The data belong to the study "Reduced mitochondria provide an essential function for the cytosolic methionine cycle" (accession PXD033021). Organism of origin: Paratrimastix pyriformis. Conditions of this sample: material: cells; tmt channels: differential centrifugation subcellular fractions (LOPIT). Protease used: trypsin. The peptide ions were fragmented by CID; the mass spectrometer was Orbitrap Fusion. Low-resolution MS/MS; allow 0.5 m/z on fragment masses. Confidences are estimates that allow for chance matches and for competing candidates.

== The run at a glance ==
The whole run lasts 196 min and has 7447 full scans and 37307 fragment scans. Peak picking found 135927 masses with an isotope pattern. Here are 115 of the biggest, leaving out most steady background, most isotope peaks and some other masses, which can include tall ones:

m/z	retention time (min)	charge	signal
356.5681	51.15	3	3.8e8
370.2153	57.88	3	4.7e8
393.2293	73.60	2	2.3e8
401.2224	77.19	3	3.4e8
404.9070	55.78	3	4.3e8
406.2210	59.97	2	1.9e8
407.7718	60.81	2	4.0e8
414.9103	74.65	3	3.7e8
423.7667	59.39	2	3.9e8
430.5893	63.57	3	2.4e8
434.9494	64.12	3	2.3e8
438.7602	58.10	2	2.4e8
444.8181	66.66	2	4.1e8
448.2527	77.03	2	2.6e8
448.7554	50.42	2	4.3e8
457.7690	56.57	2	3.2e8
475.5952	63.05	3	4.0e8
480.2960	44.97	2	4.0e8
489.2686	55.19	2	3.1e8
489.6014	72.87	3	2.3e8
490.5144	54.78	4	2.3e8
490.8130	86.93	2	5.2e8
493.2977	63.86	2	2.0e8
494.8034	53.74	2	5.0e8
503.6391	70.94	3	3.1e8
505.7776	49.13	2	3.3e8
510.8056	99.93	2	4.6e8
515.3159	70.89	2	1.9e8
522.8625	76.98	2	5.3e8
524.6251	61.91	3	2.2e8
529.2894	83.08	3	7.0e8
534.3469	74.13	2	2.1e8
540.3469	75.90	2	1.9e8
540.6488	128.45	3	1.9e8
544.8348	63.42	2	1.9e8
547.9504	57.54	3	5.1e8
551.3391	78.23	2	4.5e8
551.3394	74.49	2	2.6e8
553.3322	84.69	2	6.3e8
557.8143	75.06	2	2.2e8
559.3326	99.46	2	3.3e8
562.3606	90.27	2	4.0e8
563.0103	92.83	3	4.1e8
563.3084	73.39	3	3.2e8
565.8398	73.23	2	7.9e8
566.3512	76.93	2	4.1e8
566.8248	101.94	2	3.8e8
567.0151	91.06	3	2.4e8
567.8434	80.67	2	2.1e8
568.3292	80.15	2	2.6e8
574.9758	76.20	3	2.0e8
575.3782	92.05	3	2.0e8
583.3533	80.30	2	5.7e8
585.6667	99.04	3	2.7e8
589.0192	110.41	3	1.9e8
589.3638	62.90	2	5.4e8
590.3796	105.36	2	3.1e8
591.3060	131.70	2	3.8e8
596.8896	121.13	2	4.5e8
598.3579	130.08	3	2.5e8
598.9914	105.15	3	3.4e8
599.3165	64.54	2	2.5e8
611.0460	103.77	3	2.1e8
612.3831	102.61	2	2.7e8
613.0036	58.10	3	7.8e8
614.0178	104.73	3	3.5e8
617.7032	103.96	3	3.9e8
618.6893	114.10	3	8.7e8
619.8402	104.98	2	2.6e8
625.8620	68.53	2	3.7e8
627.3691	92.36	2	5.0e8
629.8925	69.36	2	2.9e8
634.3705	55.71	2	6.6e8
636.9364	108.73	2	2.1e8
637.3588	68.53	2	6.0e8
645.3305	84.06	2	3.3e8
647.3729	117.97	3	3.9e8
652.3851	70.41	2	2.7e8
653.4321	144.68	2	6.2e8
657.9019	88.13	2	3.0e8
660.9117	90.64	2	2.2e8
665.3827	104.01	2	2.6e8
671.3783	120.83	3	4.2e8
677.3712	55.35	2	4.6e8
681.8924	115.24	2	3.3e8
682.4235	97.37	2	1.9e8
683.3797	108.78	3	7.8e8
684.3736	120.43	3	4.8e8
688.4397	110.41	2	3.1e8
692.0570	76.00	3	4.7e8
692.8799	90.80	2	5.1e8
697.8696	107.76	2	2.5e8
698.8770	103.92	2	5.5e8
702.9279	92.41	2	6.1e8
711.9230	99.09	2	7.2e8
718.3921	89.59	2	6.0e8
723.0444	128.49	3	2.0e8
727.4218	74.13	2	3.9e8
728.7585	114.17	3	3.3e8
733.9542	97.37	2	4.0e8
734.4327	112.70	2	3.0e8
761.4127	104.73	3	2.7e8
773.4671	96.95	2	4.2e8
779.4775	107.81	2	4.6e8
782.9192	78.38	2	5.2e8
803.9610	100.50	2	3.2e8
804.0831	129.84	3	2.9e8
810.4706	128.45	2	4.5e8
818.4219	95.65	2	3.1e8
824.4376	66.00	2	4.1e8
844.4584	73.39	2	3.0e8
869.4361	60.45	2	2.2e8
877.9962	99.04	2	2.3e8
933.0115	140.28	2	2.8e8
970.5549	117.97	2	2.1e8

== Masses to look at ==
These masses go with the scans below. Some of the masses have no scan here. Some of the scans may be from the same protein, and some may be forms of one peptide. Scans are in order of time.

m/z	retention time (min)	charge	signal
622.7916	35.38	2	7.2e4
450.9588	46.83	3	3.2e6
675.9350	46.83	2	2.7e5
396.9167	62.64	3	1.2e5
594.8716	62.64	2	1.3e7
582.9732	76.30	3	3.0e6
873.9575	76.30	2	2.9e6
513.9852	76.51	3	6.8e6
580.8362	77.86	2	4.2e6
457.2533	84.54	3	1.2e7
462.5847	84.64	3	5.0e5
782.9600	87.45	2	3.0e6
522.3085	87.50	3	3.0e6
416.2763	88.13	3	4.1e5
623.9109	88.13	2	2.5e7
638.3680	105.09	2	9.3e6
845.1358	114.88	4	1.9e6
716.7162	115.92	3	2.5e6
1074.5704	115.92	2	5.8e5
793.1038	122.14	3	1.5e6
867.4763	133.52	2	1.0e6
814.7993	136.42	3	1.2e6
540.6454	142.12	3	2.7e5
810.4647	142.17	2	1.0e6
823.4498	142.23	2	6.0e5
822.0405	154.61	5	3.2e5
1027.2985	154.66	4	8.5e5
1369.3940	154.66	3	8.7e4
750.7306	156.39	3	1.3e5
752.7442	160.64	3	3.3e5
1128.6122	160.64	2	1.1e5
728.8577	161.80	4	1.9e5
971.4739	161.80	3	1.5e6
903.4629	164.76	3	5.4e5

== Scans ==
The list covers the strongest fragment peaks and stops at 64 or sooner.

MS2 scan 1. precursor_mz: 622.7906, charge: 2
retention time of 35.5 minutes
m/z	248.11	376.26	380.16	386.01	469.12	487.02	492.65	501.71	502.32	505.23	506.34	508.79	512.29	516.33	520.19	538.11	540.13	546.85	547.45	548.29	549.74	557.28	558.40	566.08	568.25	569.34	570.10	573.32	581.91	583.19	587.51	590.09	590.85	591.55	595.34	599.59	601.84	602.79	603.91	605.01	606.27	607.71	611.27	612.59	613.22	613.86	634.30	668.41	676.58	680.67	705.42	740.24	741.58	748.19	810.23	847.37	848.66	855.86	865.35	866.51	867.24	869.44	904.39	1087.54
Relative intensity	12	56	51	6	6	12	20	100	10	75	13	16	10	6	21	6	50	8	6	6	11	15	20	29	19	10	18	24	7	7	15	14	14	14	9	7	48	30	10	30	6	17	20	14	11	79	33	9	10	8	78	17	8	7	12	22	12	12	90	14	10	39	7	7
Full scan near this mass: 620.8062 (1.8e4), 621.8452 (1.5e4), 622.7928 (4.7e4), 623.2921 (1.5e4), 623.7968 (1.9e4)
Leading candidate: [+42.0106]-AEHC[+57.0215]AEEK[+229.1629] - 0.99
Peaks accounted for: 376.26: y1, 380.16: b3, 501.71: y6^2+, 505.23: y2, 506.34: y2 iso1, 540.13: b4, 583.19: a5, 611.27: b5, 613.86: precursor-18^2+, 634.30: y3, 705.42: y4, 740.24: b6, 847.37: y5-18, 865.35: y5, 866.51: y5 iso1

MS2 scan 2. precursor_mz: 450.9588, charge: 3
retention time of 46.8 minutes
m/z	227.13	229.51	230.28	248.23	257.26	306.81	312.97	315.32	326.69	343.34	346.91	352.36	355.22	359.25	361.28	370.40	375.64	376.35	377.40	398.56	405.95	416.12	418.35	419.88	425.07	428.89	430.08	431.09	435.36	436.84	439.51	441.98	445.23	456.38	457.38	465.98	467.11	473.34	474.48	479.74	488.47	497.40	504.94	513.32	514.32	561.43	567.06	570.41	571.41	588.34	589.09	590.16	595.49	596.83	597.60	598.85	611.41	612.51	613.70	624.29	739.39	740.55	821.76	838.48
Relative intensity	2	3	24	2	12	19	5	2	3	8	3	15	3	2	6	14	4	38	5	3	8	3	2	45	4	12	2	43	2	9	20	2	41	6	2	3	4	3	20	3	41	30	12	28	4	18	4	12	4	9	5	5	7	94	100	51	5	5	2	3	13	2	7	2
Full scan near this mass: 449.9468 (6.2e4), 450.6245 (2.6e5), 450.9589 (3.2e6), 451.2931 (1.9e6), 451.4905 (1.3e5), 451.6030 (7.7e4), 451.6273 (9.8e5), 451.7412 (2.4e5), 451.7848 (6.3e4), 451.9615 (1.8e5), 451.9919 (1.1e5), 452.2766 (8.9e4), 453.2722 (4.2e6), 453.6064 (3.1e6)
Leading candidate: [+229.1629]-LLRPEHK[+229.1629] - 0.99
Peaks accounted for: 257.26: y2^2+, 306.81: b3^2+, 315.32: a1, 343.34: b1, 355.22: b4^2+, 359.25: y1-17, 370.40: y4^2+, 376.35: y1, 377.40: y1 iso1, 419.88: b5^2+, 445.23: precursor-18^3+, 456.38: b2, 457.38: b2 iso1, 488.47: b6^2+, 504.94: y6^2+, 513.32: y2, 514.32: y2 iso1, 612.51: b3, 613.70: b3 iso1, 739.39: y4, 740.55: y4 iso1, 838.48: b5

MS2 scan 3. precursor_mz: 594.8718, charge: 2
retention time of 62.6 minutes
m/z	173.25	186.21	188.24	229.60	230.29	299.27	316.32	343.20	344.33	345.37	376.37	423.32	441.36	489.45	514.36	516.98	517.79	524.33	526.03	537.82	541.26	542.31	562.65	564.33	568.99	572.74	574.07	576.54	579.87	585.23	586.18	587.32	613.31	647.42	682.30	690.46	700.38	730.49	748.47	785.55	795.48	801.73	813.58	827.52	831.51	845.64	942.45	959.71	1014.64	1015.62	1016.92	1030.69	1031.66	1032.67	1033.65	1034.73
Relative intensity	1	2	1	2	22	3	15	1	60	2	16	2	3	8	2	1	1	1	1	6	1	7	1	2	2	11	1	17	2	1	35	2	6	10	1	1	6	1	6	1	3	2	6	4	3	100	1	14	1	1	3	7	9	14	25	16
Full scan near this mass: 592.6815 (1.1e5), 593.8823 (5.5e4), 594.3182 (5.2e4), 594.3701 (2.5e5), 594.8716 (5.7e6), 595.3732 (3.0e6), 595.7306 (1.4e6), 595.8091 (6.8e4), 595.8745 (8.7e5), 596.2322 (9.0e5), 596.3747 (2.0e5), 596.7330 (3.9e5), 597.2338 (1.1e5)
Leading candidate: [+229.1629]-NPTASLK[+229.1629] - 0.99
Peaks accounted for: 316.32: a1, 344.33: b1, 376.37: y1, 441.36: b2, 489.45: y2, 542.31: b3, 576.54: y3, 586.18: precursor-18^2+, 613.31: b4, 647.42: y4, 700.38: b5, 748.47: y5, 795.48: b6-18, 813.58: b6, 827.52: y6-18, 845.64: y6

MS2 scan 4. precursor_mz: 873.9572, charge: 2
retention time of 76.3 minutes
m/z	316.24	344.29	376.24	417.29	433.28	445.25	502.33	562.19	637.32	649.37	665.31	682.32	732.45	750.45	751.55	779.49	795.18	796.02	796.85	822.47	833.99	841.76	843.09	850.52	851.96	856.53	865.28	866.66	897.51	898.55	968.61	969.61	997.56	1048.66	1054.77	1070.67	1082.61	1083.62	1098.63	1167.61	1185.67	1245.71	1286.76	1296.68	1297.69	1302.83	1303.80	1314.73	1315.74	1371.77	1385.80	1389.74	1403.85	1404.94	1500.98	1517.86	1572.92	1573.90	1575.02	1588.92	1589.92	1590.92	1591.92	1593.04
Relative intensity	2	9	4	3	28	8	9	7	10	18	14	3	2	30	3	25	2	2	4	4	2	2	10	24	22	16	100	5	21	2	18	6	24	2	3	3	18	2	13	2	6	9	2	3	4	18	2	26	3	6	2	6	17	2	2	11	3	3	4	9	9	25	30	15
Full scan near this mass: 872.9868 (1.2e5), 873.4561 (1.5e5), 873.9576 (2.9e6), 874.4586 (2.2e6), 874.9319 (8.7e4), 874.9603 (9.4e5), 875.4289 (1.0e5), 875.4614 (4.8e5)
Leading candidate: [+229.1629]-NTGYNAFTSEGK[+229.1629] - 0.99
Peaks accounted for: 316.24: a1, 344.29: b1, 376.24: y1, 417.29: a2, 433.28: y2, 445.25: b2, 502.33: b3, 649.37: y4, 665.31: b4, 732.45: y5-18, 750.45: y5, 779.49: b5, 822.47: a6, 850.52: b6, 865.28: precursor-18^2+, 897.51: y6, 898.55: y6 iso1, 968.61: y7, 997.56: b7, 1070.67: a8, 1082.61: y8, 1083.62: y8 iso1, 1098.63: b8, 1167.61: b9-18, 1185.67: b9, 1245.71: y9, 1286.76: a10, 1296.68: b10-18, 1297.69: b10-17, 1302.83: y10, 1303.80: y10 iso1, 1314.73: b10, 1315.74: b10 iso1, 1371.77: b11, 1385.80: y11-18, 1403.85: y11, 1404.94: y11 iso1

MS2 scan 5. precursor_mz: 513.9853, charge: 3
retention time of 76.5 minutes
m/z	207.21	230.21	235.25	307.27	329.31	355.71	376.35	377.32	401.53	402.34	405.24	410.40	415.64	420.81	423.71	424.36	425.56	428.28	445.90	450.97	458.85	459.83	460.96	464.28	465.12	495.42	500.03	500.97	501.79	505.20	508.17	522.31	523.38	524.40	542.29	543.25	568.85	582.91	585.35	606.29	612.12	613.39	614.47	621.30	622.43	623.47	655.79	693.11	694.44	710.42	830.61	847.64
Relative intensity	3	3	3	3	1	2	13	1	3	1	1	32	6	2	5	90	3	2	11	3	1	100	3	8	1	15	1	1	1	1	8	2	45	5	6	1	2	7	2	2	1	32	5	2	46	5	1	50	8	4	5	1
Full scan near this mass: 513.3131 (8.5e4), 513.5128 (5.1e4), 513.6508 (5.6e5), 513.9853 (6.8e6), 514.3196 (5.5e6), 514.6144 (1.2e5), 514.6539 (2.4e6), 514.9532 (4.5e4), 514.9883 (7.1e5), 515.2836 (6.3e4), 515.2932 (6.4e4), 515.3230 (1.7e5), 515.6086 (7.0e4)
Leading candidate: [+229.1629]-VVNAPHAVFK[+229.1629] - 0.99
Peaks accounted for: 376.35: y1, 377.32: y1 iso1, 410.40: b2-18, 424.36: b6^2+, 459.83: b7^2+, 464.28: y6^2+, 523.38: y2, 542.29: b3, 543.25: b3 iso1, 582.91: b9^2+, 585.35: a4, 613.39: b4, 614.47: b4 iso1, 622.43: y3, 623.47: y3 iso1, 710.42: b5, 830.61: y5

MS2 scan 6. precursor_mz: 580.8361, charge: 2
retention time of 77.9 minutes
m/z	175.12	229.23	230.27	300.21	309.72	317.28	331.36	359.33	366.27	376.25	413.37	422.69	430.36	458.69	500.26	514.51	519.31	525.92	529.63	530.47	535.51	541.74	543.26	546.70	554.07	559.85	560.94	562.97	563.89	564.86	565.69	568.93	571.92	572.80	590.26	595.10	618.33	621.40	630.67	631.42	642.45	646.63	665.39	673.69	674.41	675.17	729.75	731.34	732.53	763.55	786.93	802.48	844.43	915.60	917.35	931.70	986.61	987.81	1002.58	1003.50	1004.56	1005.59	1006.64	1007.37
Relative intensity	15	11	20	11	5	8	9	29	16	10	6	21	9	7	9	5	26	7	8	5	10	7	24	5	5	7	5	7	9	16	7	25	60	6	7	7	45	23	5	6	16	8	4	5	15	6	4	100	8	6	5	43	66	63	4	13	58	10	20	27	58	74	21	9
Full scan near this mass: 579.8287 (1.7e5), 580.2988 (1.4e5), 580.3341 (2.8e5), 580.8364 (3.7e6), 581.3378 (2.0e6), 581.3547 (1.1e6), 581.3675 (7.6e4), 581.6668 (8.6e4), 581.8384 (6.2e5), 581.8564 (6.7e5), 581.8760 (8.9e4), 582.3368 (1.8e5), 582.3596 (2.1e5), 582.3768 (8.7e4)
Leading candidate: [+229.1629]-EC[+57.0215]VLLAAR - 0.99
Peaks accounted for: 175.12: y1, 229.23: y2-17, 300.21: y3-17, 317.28: y3, 331.36: a1, 359.33: b1, 413.37: y4-17, 430.36: y4, 519.31: b2, 543.26: y5, 571.92: precursor-18^2+, 590.26: a3, 618.33: b3, 642.45: y6, 731.34: b4, 732.53: b4 iso1, 802.48: y7, 844.43: b5, 915.60: b6, 986.61: b7

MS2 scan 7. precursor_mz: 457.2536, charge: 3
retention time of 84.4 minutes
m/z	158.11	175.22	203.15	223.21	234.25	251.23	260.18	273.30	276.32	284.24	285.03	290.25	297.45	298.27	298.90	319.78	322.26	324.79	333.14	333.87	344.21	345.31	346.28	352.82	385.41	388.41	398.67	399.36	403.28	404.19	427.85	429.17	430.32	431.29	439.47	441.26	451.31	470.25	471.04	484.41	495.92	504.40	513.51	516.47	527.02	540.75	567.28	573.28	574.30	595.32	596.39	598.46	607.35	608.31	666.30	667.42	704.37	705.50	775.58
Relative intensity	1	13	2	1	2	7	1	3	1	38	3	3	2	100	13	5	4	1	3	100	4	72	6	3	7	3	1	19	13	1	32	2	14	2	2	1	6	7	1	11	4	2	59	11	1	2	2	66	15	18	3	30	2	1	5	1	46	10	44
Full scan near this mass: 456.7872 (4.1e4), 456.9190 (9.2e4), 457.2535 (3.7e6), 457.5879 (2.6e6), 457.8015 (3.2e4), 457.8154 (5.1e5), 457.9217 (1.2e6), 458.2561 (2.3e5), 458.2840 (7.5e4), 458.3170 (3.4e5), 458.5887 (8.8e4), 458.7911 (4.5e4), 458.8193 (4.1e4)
Leading candidate: [+229.1629]-DLHAMGLIDR - 0.99
Peaks accounted for: 175.22: y1, 290.25: y2, 298.27: b3^2+, 333.87: b4^2+, 345.31: b1, 352.82: y6^2+, 385.41: y3-18, 388.41: y7^2+, 399.36: b5^2+, 403.28: y3, 404.19: y3 iso1, 427.85: b6^2+, 430.32: a2, 484.41: b7^2+, 504.40: y9-18^2+, 513.51: y9^2+, 516.47: y4, 567.28: a3, 573.28: y5, 574.30: y5 iso1, 595.32: b3, 596.39: b3 iso1, 598.46: b9^2+, 666.30: b4, 667.42: b4 iso1, 704.37: y6, 705.50: y6 iso1, 775.58: y7

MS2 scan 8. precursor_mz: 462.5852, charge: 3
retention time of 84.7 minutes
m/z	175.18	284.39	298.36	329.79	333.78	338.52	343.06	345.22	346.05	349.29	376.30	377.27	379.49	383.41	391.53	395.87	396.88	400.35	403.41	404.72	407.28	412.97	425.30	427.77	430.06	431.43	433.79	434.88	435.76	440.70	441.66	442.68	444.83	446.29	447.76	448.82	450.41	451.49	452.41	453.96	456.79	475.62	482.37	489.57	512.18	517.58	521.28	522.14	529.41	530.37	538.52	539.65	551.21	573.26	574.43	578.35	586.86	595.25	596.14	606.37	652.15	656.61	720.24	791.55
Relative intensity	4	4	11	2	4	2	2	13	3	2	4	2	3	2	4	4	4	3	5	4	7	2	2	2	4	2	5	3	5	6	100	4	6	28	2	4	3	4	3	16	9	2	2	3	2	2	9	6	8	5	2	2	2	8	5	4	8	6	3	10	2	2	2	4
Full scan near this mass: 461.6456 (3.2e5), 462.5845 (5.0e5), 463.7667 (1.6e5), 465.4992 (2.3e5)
Relative to scan 7, this peptide measures about 15.99 Da heavier. Recurring here: scan 7's b1, b3, b3^2+, y1 and y5. Shifted by that mass, divided by the ion's charge: scan 7's b5^2+ to 407.28, b6^2+ to 435.76, b9^2+ to 606.37, y9^2+ to 521.28.
Leading candidate: [+229.1629]-DLHAM[+15.9949]GLIDR - 0.98
Peaks accounted for: 175.18: y1, 298.36: b3^2+, 345.22: b1, 407.28: b5^2+, 435.76: b6^2+, 456.79: precursor-18^3+, 521.28: y9^2+, 573.26: y5, 595.25: b3, 596.14: b3 iso1, 606.37: b9^2+

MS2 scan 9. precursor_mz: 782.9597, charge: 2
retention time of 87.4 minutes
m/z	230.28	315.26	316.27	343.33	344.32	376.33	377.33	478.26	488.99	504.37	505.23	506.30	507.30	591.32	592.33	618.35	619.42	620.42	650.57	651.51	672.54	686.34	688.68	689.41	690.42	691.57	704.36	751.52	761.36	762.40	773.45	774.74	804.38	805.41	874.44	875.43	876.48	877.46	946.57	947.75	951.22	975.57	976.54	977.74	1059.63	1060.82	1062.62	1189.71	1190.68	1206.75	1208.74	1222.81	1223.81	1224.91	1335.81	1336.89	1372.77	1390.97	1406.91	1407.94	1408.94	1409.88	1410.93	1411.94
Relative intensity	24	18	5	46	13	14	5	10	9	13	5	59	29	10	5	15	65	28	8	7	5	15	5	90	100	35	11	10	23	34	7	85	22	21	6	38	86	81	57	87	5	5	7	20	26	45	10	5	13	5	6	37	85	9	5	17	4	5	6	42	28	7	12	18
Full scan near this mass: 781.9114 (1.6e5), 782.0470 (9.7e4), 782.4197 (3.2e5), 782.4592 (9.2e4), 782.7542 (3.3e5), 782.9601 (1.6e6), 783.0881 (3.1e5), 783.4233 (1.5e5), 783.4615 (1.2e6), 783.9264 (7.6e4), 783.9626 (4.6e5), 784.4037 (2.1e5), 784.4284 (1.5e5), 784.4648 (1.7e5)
Leading candidate: [+229.1629]-IYIAADANQK[+229.1629] - 0.99
Peaks accounted for: 315.26: a1, 343.33: b1, 376.33: y1, 478.26: a2, 504.37: y2, 505.23: y2 iso1, 506.30: b2, 591.32: a3, 618.35: y3, 619.42: b3, 620.42: b3 iso1, 672.54: b4-18, 689.41: y4, 690.42: b4, 691.57: b4 iso1, 761.36: b5, 804.38: y5, 875.43: y6, 876.48: b6, 946.57: y7, 1059.63: y8, 1189.71: b9, 1222.81: y9

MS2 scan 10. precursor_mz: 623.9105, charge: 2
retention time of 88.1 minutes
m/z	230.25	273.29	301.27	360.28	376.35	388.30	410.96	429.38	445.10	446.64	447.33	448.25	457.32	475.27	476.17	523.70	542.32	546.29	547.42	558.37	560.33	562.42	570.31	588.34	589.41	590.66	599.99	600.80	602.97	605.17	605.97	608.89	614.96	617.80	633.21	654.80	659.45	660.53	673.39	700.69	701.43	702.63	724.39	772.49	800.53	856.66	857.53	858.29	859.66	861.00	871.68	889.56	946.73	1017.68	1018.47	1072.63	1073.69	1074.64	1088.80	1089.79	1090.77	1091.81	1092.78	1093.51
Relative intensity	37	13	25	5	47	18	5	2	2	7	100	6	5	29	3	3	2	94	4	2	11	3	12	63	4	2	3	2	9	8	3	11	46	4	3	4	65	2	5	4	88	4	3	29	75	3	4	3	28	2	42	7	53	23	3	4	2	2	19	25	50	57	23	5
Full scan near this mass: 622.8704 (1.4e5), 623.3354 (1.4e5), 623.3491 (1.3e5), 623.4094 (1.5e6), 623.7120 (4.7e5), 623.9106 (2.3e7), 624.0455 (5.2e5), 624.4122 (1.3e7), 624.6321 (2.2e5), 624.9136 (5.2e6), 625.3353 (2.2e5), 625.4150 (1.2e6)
Leading candidate: [+229.1629]-ASSLLVAK[+229.1629] - 0.99
Peaks accounted for: 273.29: a1, 301.27: b1, 360.28: a2, 376.35: y1, 388.30: b2, 429.38: y2-18, 447.33: y2 or a3, 457.32: b3-18, 475.27: b3, 476.17: b3 iso1, 546.29: y3, 547.42: y3 iso1, 560.33: a4, 570.31: b4-18, 588.34: b4, 589.41: b4 iso1, 614.96: precursor-18^2+, 659.45: y4, 660.53: y4 iso1, 701.43: b5, 772.49: y5, 800.53: b6, 859.66: y6, 871.68: b7, 946.73: y7

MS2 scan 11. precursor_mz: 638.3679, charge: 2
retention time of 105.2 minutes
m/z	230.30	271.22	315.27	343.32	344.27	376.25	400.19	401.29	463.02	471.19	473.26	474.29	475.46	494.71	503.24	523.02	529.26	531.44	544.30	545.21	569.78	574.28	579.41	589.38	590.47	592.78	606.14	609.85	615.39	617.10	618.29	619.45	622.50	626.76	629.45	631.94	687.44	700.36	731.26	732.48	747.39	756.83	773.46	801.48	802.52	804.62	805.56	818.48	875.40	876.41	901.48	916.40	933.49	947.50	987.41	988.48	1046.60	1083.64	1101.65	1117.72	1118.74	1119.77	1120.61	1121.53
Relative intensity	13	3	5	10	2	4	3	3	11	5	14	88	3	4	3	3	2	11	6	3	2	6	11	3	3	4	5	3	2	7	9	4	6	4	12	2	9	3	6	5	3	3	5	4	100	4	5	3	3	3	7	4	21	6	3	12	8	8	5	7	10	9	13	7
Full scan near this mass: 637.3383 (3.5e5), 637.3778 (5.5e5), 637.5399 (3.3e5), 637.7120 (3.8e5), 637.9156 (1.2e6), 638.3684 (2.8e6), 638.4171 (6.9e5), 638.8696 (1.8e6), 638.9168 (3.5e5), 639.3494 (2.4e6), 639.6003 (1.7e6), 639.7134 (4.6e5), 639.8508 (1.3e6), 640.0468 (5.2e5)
Leading candidate: [+229.1629]-LC[+57.0215]AIDVSLR - 0.99
Peaks accounted for: 271.22: y2-17, 315.27: a1, 343.32: b1, 474.29: y4, 475.46: y4 iso1, 503.24: b2, 574.28: b3, 589.38: y5, 629.45: precursor-18^2+, 687.44: b4, 773.46: y7, 802.52: b5, 901.48: b6, 933.49: y8, 988.48: b7, 1083.64: b8-18, 1101.65: b8

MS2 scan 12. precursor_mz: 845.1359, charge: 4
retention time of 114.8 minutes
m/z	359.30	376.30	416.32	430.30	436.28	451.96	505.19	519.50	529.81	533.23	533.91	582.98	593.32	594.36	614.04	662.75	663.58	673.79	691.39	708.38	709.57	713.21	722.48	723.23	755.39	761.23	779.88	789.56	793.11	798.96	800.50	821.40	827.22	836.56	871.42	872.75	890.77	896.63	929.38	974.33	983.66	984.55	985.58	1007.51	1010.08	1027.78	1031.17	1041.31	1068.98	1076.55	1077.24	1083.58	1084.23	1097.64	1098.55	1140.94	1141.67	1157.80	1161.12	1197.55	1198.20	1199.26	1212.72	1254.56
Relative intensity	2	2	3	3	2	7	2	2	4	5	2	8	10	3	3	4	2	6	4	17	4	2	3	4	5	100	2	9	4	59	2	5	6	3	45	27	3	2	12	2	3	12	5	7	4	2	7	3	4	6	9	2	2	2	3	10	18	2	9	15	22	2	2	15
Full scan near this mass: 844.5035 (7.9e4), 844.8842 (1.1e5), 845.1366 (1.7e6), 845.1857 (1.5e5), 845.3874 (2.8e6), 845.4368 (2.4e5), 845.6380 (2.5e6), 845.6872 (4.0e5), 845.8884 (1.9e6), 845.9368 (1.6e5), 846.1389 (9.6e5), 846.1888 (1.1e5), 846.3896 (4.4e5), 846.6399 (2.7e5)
Leading candidate: [+229.1629]-EYHGDAYVC[+57.0215]PHC[+57.0215]EGNFDLIYDYAAIR - 0.99
Peaks accounted for: 416.32: b5^2+, 430.30: y4, 533.23: b7^2+, 593.32: y5, 594.36: y5 iso1, 662.75: b9^2+, 691.39: y6-17, 708.38: y6, 709.57: y6 iso1, 761.23: b17^3+, 798.96: b18^3+, 871.42: y7, 929.38: b21^3+, 984.55: y8, 985.58: y8 iso1, 1010.08: b15^2+, 1083.58: b16^2+, 1097.64: y9, 1140.94: b17^2+, 1197.55: b18^2+, 1212.72: y10

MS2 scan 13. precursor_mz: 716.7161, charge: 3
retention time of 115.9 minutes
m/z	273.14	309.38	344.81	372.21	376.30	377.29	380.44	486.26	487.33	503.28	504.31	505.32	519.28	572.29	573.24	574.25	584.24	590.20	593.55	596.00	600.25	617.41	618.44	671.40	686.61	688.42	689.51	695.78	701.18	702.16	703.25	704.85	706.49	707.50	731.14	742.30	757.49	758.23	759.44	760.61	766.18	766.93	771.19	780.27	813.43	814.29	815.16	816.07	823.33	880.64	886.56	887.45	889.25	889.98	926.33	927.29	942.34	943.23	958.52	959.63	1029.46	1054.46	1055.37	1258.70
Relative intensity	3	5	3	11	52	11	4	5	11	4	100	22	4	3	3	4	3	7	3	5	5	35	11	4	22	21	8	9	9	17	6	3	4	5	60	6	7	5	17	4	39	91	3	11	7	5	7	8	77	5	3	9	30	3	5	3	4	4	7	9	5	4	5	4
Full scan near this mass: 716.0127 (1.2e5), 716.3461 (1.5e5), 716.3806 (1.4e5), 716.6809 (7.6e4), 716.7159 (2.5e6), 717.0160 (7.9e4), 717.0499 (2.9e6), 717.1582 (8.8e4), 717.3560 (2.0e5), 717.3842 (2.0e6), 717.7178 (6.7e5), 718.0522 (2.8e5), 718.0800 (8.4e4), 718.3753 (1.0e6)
Leading candidate: NTGVFAEPAAAC[+57.0215]SLAALQK[+229.1629] - 0.99
Peaks accounted for: 273.14: b3, 344.81: y4^2+, 372.21: b4, 376.30: y1, 377.29: y1 iso1, 487.33: y2-17, 504.31: y2, 505.32: y2 iso1, 519.28: b5, 572.29: b6-18, 590.20: b6, 596.00: y9^2+, 617.41: y3, 618.44: y3 iso1, 671.40: y4-17, 686.61: b14-18^2+, 688.42: y4, 689.51: y4 iso1, 695.78: b14^2+, 731.14: b15^2+, 759.44: y5, 760.61: y5 iso1, 766.18: b16^2+, 780.27: y13^2+, 823.33: b17^2+, 887.45: b9, 889.25: y15^2+, 959.63: y7, 1029.46: b11

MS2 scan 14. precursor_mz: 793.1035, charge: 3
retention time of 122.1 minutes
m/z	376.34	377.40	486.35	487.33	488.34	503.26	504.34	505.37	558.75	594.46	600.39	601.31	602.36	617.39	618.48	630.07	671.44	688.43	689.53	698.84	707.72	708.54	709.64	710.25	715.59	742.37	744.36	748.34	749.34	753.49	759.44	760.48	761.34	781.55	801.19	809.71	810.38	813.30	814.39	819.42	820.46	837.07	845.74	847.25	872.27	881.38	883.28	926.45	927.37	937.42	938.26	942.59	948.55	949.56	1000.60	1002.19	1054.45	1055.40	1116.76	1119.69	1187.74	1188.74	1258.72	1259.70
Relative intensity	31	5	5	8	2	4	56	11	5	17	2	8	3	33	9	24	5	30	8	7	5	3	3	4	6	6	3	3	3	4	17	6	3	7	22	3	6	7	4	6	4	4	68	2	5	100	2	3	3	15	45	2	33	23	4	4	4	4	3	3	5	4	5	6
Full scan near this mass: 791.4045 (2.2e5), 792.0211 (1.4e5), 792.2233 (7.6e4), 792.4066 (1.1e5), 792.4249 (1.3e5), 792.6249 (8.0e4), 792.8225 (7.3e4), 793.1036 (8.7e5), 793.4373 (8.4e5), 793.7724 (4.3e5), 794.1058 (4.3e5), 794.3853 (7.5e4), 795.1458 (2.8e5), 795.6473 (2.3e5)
Relative to scan 13, this peptide measures about 229.16 Da heavier. The peaks in common include that scan's y1, y2, y3, y4 and y5. Shifted by that mass, divided by the ion's charge: that scan's b4 to 601.31, b5 to 748.34, b6 to 819.42, b11 to 1258.72, b15^2+ to 845.74.
Leading candidate: [+229.1629]-NTGVFAEPAAAC[+57.0215]SLAALQK[+229.1629] - 0.99
Peaks accounted for: 376.34: y1, 377.40: y1 iso1, 486.35: y2-18, 487.33: y2-17, 488.34: y2-17 iso1, 504.34: y2, 505.37: y2 iso1, 558.75: b9^2+, 594.46: b10^2+, 600.39: y3-17, 601.31: b4, 602.36: b4 iso1, 617.39: y3, 618.48: y3 iso1, 630.07: b11^2+, 671.44: y4-17, 688.43: y4, 689.53: y4 iso1, 748.34: b5, 753.49: b13^2+, 759.44: y5, 760.48: y5 iso1, 801.19: b14-18^2+, 819.42: b6, 845.74: b15^2+, 881.38: b16^2+, 937.42: b17^2+, 938.26: y16^2+, 942.59: y7-17, 948.55: b7, 949.56: b7 iso1, 1119.69: y8, 1187.74: b10, 1188.74: b10 iso1, 1258.72: b11

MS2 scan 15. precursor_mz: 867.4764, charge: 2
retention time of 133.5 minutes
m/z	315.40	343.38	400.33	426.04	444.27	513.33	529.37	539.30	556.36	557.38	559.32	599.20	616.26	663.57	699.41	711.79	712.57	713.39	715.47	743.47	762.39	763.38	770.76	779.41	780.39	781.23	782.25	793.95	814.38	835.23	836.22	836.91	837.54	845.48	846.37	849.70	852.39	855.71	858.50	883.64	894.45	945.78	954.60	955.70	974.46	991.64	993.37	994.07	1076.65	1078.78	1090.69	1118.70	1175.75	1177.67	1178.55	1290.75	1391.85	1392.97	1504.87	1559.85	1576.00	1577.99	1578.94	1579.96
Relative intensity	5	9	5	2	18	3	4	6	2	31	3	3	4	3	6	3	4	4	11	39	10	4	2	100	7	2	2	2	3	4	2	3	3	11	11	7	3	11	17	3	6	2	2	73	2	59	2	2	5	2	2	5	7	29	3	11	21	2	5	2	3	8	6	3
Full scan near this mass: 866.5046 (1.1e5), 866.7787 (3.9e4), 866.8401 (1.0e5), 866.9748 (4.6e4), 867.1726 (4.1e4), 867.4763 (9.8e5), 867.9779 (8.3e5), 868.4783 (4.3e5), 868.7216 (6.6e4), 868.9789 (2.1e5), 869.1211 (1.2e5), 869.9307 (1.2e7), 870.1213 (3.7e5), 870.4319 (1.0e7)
Leading candidate: [+229.1629]-LTLWPDYGPSLSR - 0.99
Peaks accounted for: 315.40: a1, 343.38: b1, 444.27: b2, 529.37: a3, 557.38: b3, 559.32: y5, 715.47: a4, 743.47: b4, 762.39: y7-17, 763.38: y7-17 iso1, 779.41: y7, 780.39: y7 iso1, 858.50: precursor-18^2+, 894.45: y8, 955.70: b6, 974.46: y9-17, 991.64: y9, 1090.69: a7, 1118.70: b7, 1175.75: b8, 1177.67: y10, 1178.55: y10 iso1, 1290.75: y11, 1391.85: y12, 1392.97: y12 iso1, 1559.85: b12

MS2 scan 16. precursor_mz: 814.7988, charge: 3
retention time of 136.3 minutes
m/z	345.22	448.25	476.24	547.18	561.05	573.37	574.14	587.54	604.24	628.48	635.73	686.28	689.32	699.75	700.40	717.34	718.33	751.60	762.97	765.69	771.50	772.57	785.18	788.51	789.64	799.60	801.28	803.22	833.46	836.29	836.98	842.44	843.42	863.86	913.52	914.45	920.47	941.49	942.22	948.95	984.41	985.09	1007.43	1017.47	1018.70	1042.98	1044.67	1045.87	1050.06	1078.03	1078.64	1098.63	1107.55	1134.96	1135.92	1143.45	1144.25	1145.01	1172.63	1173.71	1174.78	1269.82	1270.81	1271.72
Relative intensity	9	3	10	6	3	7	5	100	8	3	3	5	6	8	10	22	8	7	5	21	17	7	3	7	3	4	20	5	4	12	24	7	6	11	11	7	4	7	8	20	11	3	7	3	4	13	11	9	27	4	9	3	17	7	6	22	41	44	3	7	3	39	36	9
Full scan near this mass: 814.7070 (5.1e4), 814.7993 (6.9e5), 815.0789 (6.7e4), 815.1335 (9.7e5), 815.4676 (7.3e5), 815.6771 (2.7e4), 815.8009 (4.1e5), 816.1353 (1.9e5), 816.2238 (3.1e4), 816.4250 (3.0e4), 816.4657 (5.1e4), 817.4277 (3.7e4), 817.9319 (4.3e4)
Leading candidate: [+229.1629]-DMAGLVK[+229.1629]PQMAAPLMAALR - 0.99
Peaks accounted for: 345.22: b1, 476.24: b2, 547.18: b3, 604.24: b4, 717.34: b5, 718.33: b5 iso1, 765.69: b10^2+, 771.50: y7, 772.57: y7 iso1, 788.51: a6, 801.28: b11^2+, 842.44: y8, 863.86: y14^2+, 913.52: y9, 914.45: y9 iso1, 941.49: b14^2+, 948.95: y16^2+, 984.41: y17^2+, 1042.98: b16^2+, 1044.67: y10, 1050.06: y18^2+, 1078.03: b17^2+, 1172.63: y11, 1173.71: b7, 1174.78: b7 iso1, 1269.82: y12

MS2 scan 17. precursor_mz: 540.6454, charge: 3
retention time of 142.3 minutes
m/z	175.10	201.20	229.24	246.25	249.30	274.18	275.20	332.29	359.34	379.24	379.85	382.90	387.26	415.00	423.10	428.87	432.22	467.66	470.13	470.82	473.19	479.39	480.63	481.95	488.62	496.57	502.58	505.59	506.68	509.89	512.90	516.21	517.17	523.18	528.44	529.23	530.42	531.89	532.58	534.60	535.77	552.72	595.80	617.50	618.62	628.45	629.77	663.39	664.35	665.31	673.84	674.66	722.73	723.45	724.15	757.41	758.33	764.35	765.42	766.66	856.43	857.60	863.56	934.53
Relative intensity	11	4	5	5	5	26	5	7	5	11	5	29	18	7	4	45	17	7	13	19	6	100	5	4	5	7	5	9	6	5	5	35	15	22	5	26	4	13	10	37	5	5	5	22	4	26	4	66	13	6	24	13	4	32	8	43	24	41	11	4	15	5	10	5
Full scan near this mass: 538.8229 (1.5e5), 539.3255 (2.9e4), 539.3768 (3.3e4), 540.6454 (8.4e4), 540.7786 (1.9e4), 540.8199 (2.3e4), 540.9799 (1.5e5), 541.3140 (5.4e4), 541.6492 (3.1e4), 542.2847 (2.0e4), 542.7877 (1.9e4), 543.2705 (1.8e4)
Leading candidate: [+229.1629]-EGLVEVTFELVR - 0.99
Peaks accounted for: 175.10: y1, 274.18: y2, 332.29: y5^2+, 379.24: b5^2+, 382.90: y6^2+, 387.26: y3, 428.87: b6^2+, 432.22: y7^2+, 479.39: b7^2+, 516.21: y4, 517.17: y4 iso1, 529.23: b3, 530.42: b3 iso1, 534.60: precursor-18^3+, 617.50: b9^2+, 628.45: b4, 663.39: y5, 664.35: y5 iso1, 673.84: b10^2+, 723.45: b11^2+, 757.41: b5, 758.33: b5 iso1, 764.35: y6, 765.42: y6 iso1, 856.43: b6, 857.60: b6 iso1, 863.56: y7

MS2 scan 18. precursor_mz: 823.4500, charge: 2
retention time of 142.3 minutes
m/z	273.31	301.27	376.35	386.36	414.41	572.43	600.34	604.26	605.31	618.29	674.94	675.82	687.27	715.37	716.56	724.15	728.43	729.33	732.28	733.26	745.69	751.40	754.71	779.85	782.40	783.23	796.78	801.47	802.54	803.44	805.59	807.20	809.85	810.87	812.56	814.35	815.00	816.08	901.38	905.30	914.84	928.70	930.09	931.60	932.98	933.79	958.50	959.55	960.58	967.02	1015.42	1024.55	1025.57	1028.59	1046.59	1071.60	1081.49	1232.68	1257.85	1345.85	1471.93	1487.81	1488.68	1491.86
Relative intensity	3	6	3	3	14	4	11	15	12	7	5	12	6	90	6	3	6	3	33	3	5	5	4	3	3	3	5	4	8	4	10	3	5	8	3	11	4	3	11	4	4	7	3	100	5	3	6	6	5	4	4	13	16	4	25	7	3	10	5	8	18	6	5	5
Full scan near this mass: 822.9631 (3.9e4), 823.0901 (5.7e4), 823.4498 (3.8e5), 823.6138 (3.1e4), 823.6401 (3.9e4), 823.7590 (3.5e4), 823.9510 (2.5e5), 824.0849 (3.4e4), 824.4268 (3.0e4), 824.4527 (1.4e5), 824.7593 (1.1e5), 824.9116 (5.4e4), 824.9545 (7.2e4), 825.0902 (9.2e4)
Leading candidate: [+229.1629]-ALWN[+0.9840]SVGLWVDR - 0.99
Peaks accounted for: 301.27: b1, 386.36: a2, 414.41: b2, 572.43: a3, 600.34: b3, 715.37: b4, 716.56: b4 iso1, 728.43: y6-17, 729.33: y6-17 iso1, 802.54: b5, 803.44: b5 iso1, 814.35: precursor-18^2+, 901.38: b6, 931.60: y8, 958.50: b7, 1028.59: y9-18, 1046.59: y9, 1071.60: b8, 1232.68: y10, 1257.85: b9, 1345.85: y11, 1471.93: b11

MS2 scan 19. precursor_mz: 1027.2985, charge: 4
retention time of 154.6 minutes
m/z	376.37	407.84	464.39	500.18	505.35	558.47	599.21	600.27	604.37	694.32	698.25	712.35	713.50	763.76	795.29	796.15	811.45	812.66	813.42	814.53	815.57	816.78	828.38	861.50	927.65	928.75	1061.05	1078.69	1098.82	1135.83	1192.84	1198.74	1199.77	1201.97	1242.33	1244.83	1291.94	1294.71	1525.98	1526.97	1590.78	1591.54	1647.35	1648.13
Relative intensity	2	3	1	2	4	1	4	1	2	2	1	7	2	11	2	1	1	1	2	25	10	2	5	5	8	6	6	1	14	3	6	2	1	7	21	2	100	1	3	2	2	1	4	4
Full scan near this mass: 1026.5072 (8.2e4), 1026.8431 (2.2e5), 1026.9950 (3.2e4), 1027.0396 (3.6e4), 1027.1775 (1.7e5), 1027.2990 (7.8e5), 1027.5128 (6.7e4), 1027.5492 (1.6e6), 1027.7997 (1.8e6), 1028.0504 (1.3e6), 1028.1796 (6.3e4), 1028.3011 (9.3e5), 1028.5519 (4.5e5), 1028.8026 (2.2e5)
Leading candidate: [+229.1629]-AC[+57.0215]PAGFQTAPFVQDHGQLDIVVPTEGDVLPLVEK[+229.1629] - 0.90
Peaks accounted for: 407.84: y5^2+, 505.35: y2, 604.37: y3, 763.76: y12^2+, 814.53: y5, 815.57: y5 iso1, 927.65: y6, 928.75: y6 iso1, 1135.83: b19^2+, 1198.74: y9, 1199.77: y9 iso1, 1525.98: y12, 1526.97: y12 iso1

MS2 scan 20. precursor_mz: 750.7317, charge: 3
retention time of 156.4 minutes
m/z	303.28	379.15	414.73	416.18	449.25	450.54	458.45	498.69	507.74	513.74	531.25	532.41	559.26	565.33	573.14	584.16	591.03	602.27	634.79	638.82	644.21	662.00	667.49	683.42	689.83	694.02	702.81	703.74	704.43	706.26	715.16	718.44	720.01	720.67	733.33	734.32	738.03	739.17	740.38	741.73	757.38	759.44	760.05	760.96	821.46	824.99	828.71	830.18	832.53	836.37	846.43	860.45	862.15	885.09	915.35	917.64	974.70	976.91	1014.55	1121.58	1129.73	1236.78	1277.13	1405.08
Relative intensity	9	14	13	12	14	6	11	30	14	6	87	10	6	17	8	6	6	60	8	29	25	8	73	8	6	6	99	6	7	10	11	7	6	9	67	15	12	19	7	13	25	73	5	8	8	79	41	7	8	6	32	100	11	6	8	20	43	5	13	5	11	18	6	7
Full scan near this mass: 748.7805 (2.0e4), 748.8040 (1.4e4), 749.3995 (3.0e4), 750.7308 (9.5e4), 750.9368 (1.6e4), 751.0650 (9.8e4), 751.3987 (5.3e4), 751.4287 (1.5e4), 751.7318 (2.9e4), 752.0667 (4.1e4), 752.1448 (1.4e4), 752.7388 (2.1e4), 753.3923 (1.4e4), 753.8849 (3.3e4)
Leading candidate: [+229.1629]-SANAALASVDFGAIMADLQR - 0.99
Peaks accounted for: 303.28: y2, 414.73: b7^2+ or y7-18^2+, 416.18: y3, 458.45: b8^2+, 507.74: b9^2+, 531.25: y4, 532.41: y4 iso1, 565.33: b10^2+, 602.27: y5, 638.82: b11^2+, 644.21: b5, 667.49: b12^2+, 694.02: b13-18^2+, 702.81: b13^2+, 733.33: y6, 734.32: y6 iso1, 757.38: b6, 759.44: b14^2+, 824.99: b15^2+, 846.43: y7, 860.45: b16^2+, 915.35: b8, 917.64: y8 or b17^2+, 974.70: b18^2+, 1014.55: b9, 1121.58: y10, 1129.73: b10

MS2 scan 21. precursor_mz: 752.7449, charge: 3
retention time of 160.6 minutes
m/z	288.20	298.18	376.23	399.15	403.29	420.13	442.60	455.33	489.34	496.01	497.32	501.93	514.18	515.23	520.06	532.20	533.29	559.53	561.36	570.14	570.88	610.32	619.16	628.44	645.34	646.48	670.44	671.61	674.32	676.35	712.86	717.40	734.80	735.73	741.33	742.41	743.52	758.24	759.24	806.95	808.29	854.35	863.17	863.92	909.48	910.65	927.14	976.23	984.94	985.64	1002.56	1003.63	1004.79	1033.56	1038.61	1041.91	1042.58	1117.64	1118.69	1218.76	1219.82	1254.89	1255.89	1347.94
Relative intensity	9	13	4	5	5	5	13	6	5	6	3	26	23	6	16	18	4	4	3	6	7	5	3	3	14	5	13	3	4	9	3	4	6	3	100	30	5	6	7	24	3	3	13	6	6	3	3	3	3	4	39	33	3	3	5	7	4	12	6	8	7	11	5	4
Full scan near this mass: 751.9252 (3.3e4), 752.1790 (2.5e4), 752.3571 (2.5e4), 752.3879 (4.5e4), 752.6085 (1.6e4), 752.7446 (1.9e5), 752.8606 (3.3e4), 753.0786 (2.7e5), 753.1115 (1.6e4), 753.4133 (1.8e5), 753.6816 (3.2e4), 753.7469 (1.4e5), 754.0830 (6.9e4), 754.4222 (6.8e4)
Leading candidate: [+229.1629]-VLPMAPAETDPFLLEDLR - 0.99
Peaks accounted for: 288.20: y2, 403.29: y3, 442.60: b2, 501.93: y8^2+, 514.18: y4-18, 520.06: b8^2+, 532.20: y4, 533.29: y4 iso1, 559.53: y9^2+, 645.34: y5, 646.48: y5 iso1, 670.44: b4, 671.61: b4 iso1, 674.32: y11^2+, 676.35: b11^2+, 741.33: b5, 742.41: b5 iso1, 863.17: b14^2+, 909.48: b7, 910.65: b7 iso1, 1002.56: y8, 1038.61: b8, 1117.64: y9, 1118.69: y9 iso1, 1218.76: y10, 1219.82: y10 iso1, 1254.89: b10, 1255.89: b10 iso1

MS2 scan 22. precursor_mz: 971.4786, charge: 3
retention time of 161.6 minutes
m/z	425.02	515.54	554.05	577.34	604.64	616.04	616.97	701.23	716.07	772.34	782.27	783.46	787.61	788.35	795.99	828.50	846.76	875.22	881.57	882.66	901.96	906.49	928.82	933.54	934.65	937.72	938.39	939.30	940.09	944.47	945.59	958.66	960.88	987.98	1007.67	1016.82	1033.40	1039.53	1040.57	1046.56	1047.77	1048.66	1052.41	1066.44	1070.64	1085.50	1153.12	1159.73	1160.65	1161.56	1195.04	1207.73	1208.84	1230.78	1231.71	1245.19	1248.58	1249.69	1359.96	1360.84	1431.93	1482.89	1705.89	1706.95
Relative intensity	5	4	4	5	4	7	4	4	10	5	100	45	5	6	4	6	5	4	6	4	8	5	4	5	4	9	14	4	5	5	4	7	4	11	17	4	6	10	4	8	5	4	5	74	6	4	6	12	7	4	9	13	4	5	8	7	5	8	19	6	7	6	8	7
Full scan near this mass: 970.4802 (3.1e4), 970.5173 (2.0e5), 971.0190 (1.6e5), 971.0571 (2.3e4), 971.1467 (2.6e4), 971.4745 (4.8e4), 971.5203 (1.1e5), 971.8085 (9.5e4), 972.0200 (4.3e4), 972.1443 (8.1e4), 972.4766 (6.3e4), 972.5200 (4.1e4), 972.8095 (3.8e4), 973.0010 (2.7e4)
Leading candidate: [+229.1629]-SLGMIDSIIAEAC[+57.0215]DPATGVPMESYR - 0.90
Peaks accounted for: 716.07: b12^2+, 782.27: y6, 783.46: y6 iso1, 795.99: b13^2+, 828.50: b6-18, 881.57: y7, 882.66: y7 iso1, 901.96: b15^2+, 933.54: b7, 934.65: b7 iso1, 937.72: b16^2+, 938.39: y8, 939.30: y8 iso1, 987.98: b17^2+, 1007.67: b18-18^2+, 1039.53: y9, 1040.57: y9 iso1, 1046.56: b8, 1066.44: b19^2+, 1159.73: b9, 1160.65: b9 iso1, 1207.73: y11, 1208.84: y11 iso1, 1230.78: b10, 1359.96: b11, 1705.89: b14, 1706.95: b14 iso1

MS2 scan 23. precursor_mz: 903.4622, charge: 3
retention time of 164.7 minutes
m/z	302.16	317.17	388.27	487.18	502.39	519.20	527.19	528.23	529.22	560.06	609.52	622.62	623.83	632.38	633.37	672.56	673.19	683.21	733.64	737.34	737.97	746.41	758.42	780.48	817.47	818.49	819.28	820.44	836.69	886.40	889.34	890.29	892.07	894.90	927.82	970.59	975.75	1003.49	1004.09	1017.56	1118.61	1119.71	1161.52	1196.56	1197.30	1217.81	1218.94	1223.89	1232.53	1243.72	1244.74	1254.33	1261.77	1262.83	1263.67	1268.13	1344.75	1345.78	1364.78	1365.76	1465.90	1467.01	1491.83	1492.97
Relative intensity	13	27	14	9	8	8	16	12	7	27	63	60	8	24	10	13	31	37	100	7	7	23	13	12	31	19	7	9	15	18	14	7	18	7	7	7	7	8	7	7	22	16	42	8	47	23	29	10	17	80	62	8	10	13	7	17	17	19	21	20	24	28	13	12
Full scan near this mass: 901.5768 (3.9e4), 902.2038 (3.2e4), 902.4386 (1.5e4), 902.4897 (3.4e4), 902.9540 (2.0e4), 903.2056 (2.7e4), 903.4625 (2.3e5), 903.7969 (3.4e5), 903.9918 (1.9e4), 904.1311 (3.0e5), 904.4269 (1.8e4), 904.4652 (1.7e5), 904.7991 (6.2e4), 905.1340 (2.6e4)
Leading candidate: [+229.1629]-FAAIGQWDVFTPEQMEQLAAAR - 0.99
Peaks accounted for: 317.17: y3, 388.27: y4, 519.20: b3, 560.06: b8^2+, 609.52: b9^2+, 622.62: y11^2+, 632.38: b4, 633.37: b4 iso1, 673.19: y12^2+, 683.21: b10^2+, 733.64: b11^2+, 737.34: y13-18^2+, 746.41: y13^2+, 758.42: y7, 817.47: b6, 818.49: b6 iso1, 889.34: y8, 890.29: y8 iso1, 1003.49: b7, 1017.56: y9, 1118.61: b8, 1119.71: b8 iso1, 1161.52: b18^2+, 1196.56: b19^2+, 1217.81: b9, 1232.53: b20^2+, 1243.72: y11, 1244.74: y11 iso1, 1268.13: b21^2+, 1344.75: y12, 1364.78: b10, 1365.76: b10 iso1, 1465.90: b11, 1491.83: y13, 1492.97: y13 iso1

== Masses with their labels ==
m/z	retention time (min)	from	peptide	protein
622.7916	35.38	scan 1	[+42.0106]-AEHC[+57.0215]AEEK[+229.1629]	Ammonium transporter Rh type B (A0ABQ8UUN7)
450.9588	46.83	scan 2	[+229.1629]-LLRPEHK[+229.1629]	Ammonium transporter Rh type B (A0ABQ8UUN7)
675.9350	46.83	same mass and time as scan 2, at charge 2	[+229.1629]-LLRPEHK[+229.1629]	Ammonium transporter Rh type B (A0ABQ8UUN7)
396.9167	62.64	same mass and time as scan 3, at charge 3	[+229.1629]-NPTASLK[+229.1629]	Threonine synthase (A0ABQ8UNS8)
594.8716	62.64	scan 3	[+229.1629]-NPTASLK[+229.1629]	Threonine synthase (A0ABQ8UNS8)
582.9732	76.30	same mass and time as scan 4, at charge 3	[+229.1629]-NTGYNAFTSEGK[+229.1629]	Threonine synthase (A0ABQ8UNS8)
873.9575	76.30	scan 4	[+229.1629]-NTGYNAFTSEGK[+229.1629]	Threonine synthase (A0ABQ8UNS8)
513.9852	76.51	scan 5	[+229.1629]-VVNAPHAVFK[+229.1629]	acetyl-CoA carboxytransferase (A0ABQ8UHD7)
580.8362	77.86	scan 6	[+229.1629]-EC[+57.0215]VLLAAR	acetyl-CoA carboxytransferase (A0ABQ8UHD7)
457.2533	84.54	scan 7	[+229.1629]-DLHAMGLIDR	Threonine synthase (A0ABQ8UNS8)
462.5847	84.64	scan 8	[+229.1629]-DLHAM[+15.9949]GLIDR	Threonine synthase (A0ABQ8UNS8)
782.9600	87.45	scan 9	[+229.1629]-IYIAADANQK[+229.1629]	Transmembrane protein (A0ABQ8UMN6)
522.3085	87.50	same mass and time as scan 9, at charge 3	[+229.1629]-IYIAADANQK[+229.1629]	Transmembrane protein (A0ABQ8UMN6)
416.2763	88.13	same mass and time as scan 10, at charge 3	[+229.1629]-ASSLLVAK[+229.1629]	Threonine synthase (A0ABQ8UNS8)
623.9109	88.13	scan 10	[+229.1629]-ASSLLVAK[+229.1629]	Threonine synthase (A0ABQ8UNS8)
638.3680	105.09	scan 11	[+229.1629]-LC[+57.0215]AIDVSLR	acetyl-CoA carboxytransferase (A0ABQ8UHD7)
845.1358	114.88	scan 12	[+229.1629]-EYHGDAYVC[+57.0215]PHC[+57.0215]EGNFDLIYDYAAIR	Threonine synthase (A0ABQ8UNS8)
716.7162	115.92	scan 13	NTGVFAEPAAAC[+57.0215]SLAALQK[+229.1629]	Threonine synthase (A0ABQ8UNS8)
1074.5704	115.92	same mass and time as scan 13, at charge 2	NTGVFAEPAAAC[+57.0215]SLAALQK[+229.1629]	Threonine synthase (A0ABQ8UNS8)
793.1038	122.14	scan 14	[+229.1629]-NTGVFAEPAAAC[+57.0215]SLAALQK[+229.1629]	Threonine synthase (A0ABQ8UNS8)
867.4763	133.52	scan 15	[+229.1629]-LTLWPDYGPSLSR	Protein kinase domain-containing protein (A0ABQ8UWT9)
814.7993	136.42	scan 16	[+229.1629]-DMAGLVK[+229.1629]PQMAAPLMAALR	acetyl-CoA carboxytransferase (A0ABQ8UHD7)
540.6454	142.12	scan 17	[+229.1629]-EGLVEVTFELVR	acetyl-CoA carboxytransferase (A0ABQ8UHD7)
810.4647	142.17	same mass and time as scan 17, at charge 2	[+229.1629]-EGLVEVTFELVR	acetyl-CoA carboxytransferase (A0ABQ8UHD7)
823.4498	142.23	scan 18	[+229.1629]-ALWN[+0.9840]SVGLWVDR	Transmembrane protein (A0ABQ8UMN6)
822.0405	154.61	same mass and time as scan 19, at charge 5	[+229.1629]-AC[+57.0215]PAGFQTAPFVQDHGQLDIVVPTEGDVLPLVEK[+229.1629]	acetyl-CoA carboxytransferase (A0ABQ8UHD7)
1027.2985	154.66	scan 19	[+229.1629]-AC[+57.0215]PAGFQTAPFVQDHGQLDIVVPTEGDVLPLVEK[+229.1629]	acetyl-CoA carboxytransferase (A0ABQ8UHD7)
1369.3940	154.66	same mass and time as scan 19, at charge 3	[+229.1629]-AC[+57.0215]PAGFQTAPFVQDHGQLDIVVPTEGDVLPLVEK[+229.1629]	acetyl-CoA carboxytransferase (A0ABQ8UHD7)
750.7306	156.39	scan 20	[+229.1629]-SANAALASVDFGAIMADLQR	acetyl-CoA carboxytransferase (A0ABQ8UHD7)
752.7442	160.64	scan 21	[+229.1629]-VLPMAPAETDPFLLEDLR	BRCT domain-containing protein (A0ABQ8UUB9)
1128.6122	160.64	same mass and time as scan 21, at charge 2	[+229.1629]-VLPMAPAETDPFLLEDLR	BRCT domain-containing protein (A0ABQ8UUB9)
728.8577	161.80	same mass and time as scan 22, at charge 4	[+229.1629]-SLGMIDSIIAEAC[+57.0215]DPATGVPMESYR	acetyl-CoA carboxytransferase (A0ABQ8UHD7)
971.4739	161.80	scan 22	[+229.1629]-SLGMIDSIIAEAC[+57.0215]DPATGVPMESYR	acetyl-CoA carboxytransferase (A0ABQ8UHD7)
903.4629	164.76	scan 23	[+229.1629]-FAAIGQWDVFTPEQMEQLAAAR	acetyl-CoA carboxytransferase (A0ABQ8UHD7)

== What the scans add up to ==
- Scans 1 and 2: 2 peptides of Ammonium transporter Rh type B (PAPYR_852, A0ABQ8UUN7). These scans cover residues 2-9 and 272-278 of its 449 residues.
- Scans 3, 4, 7, 8, 10, 12, 13 and 14: 6 peptides of Threonine synthase (PAPYR_2661, A0ABQ8UNS8). These scans cover residues 16-41, 107-113, 116-123, 205-216, 267-276 and 357-375 of its 444 residues.
- Scans 5, 6, 11, 16, 17, 19, 20, 22 and 23: 9 peptides of acetyl-CoA carboxytransferase (PAPYR_5624, A0ABQ8UHD7). These scans cover residues 40-48, 207-240, 526-550, 586-607, 636-645, 806-813, 887-905, 1116-1135 and 1216-1227 of its 1345 residues.
- Scans 9 and 18: 2 peptides of Transmembrane protein (PAPYR_3475, A0ABQ8UMN6). These scans cover residues 26-35 and 285-296 of its 328 residues.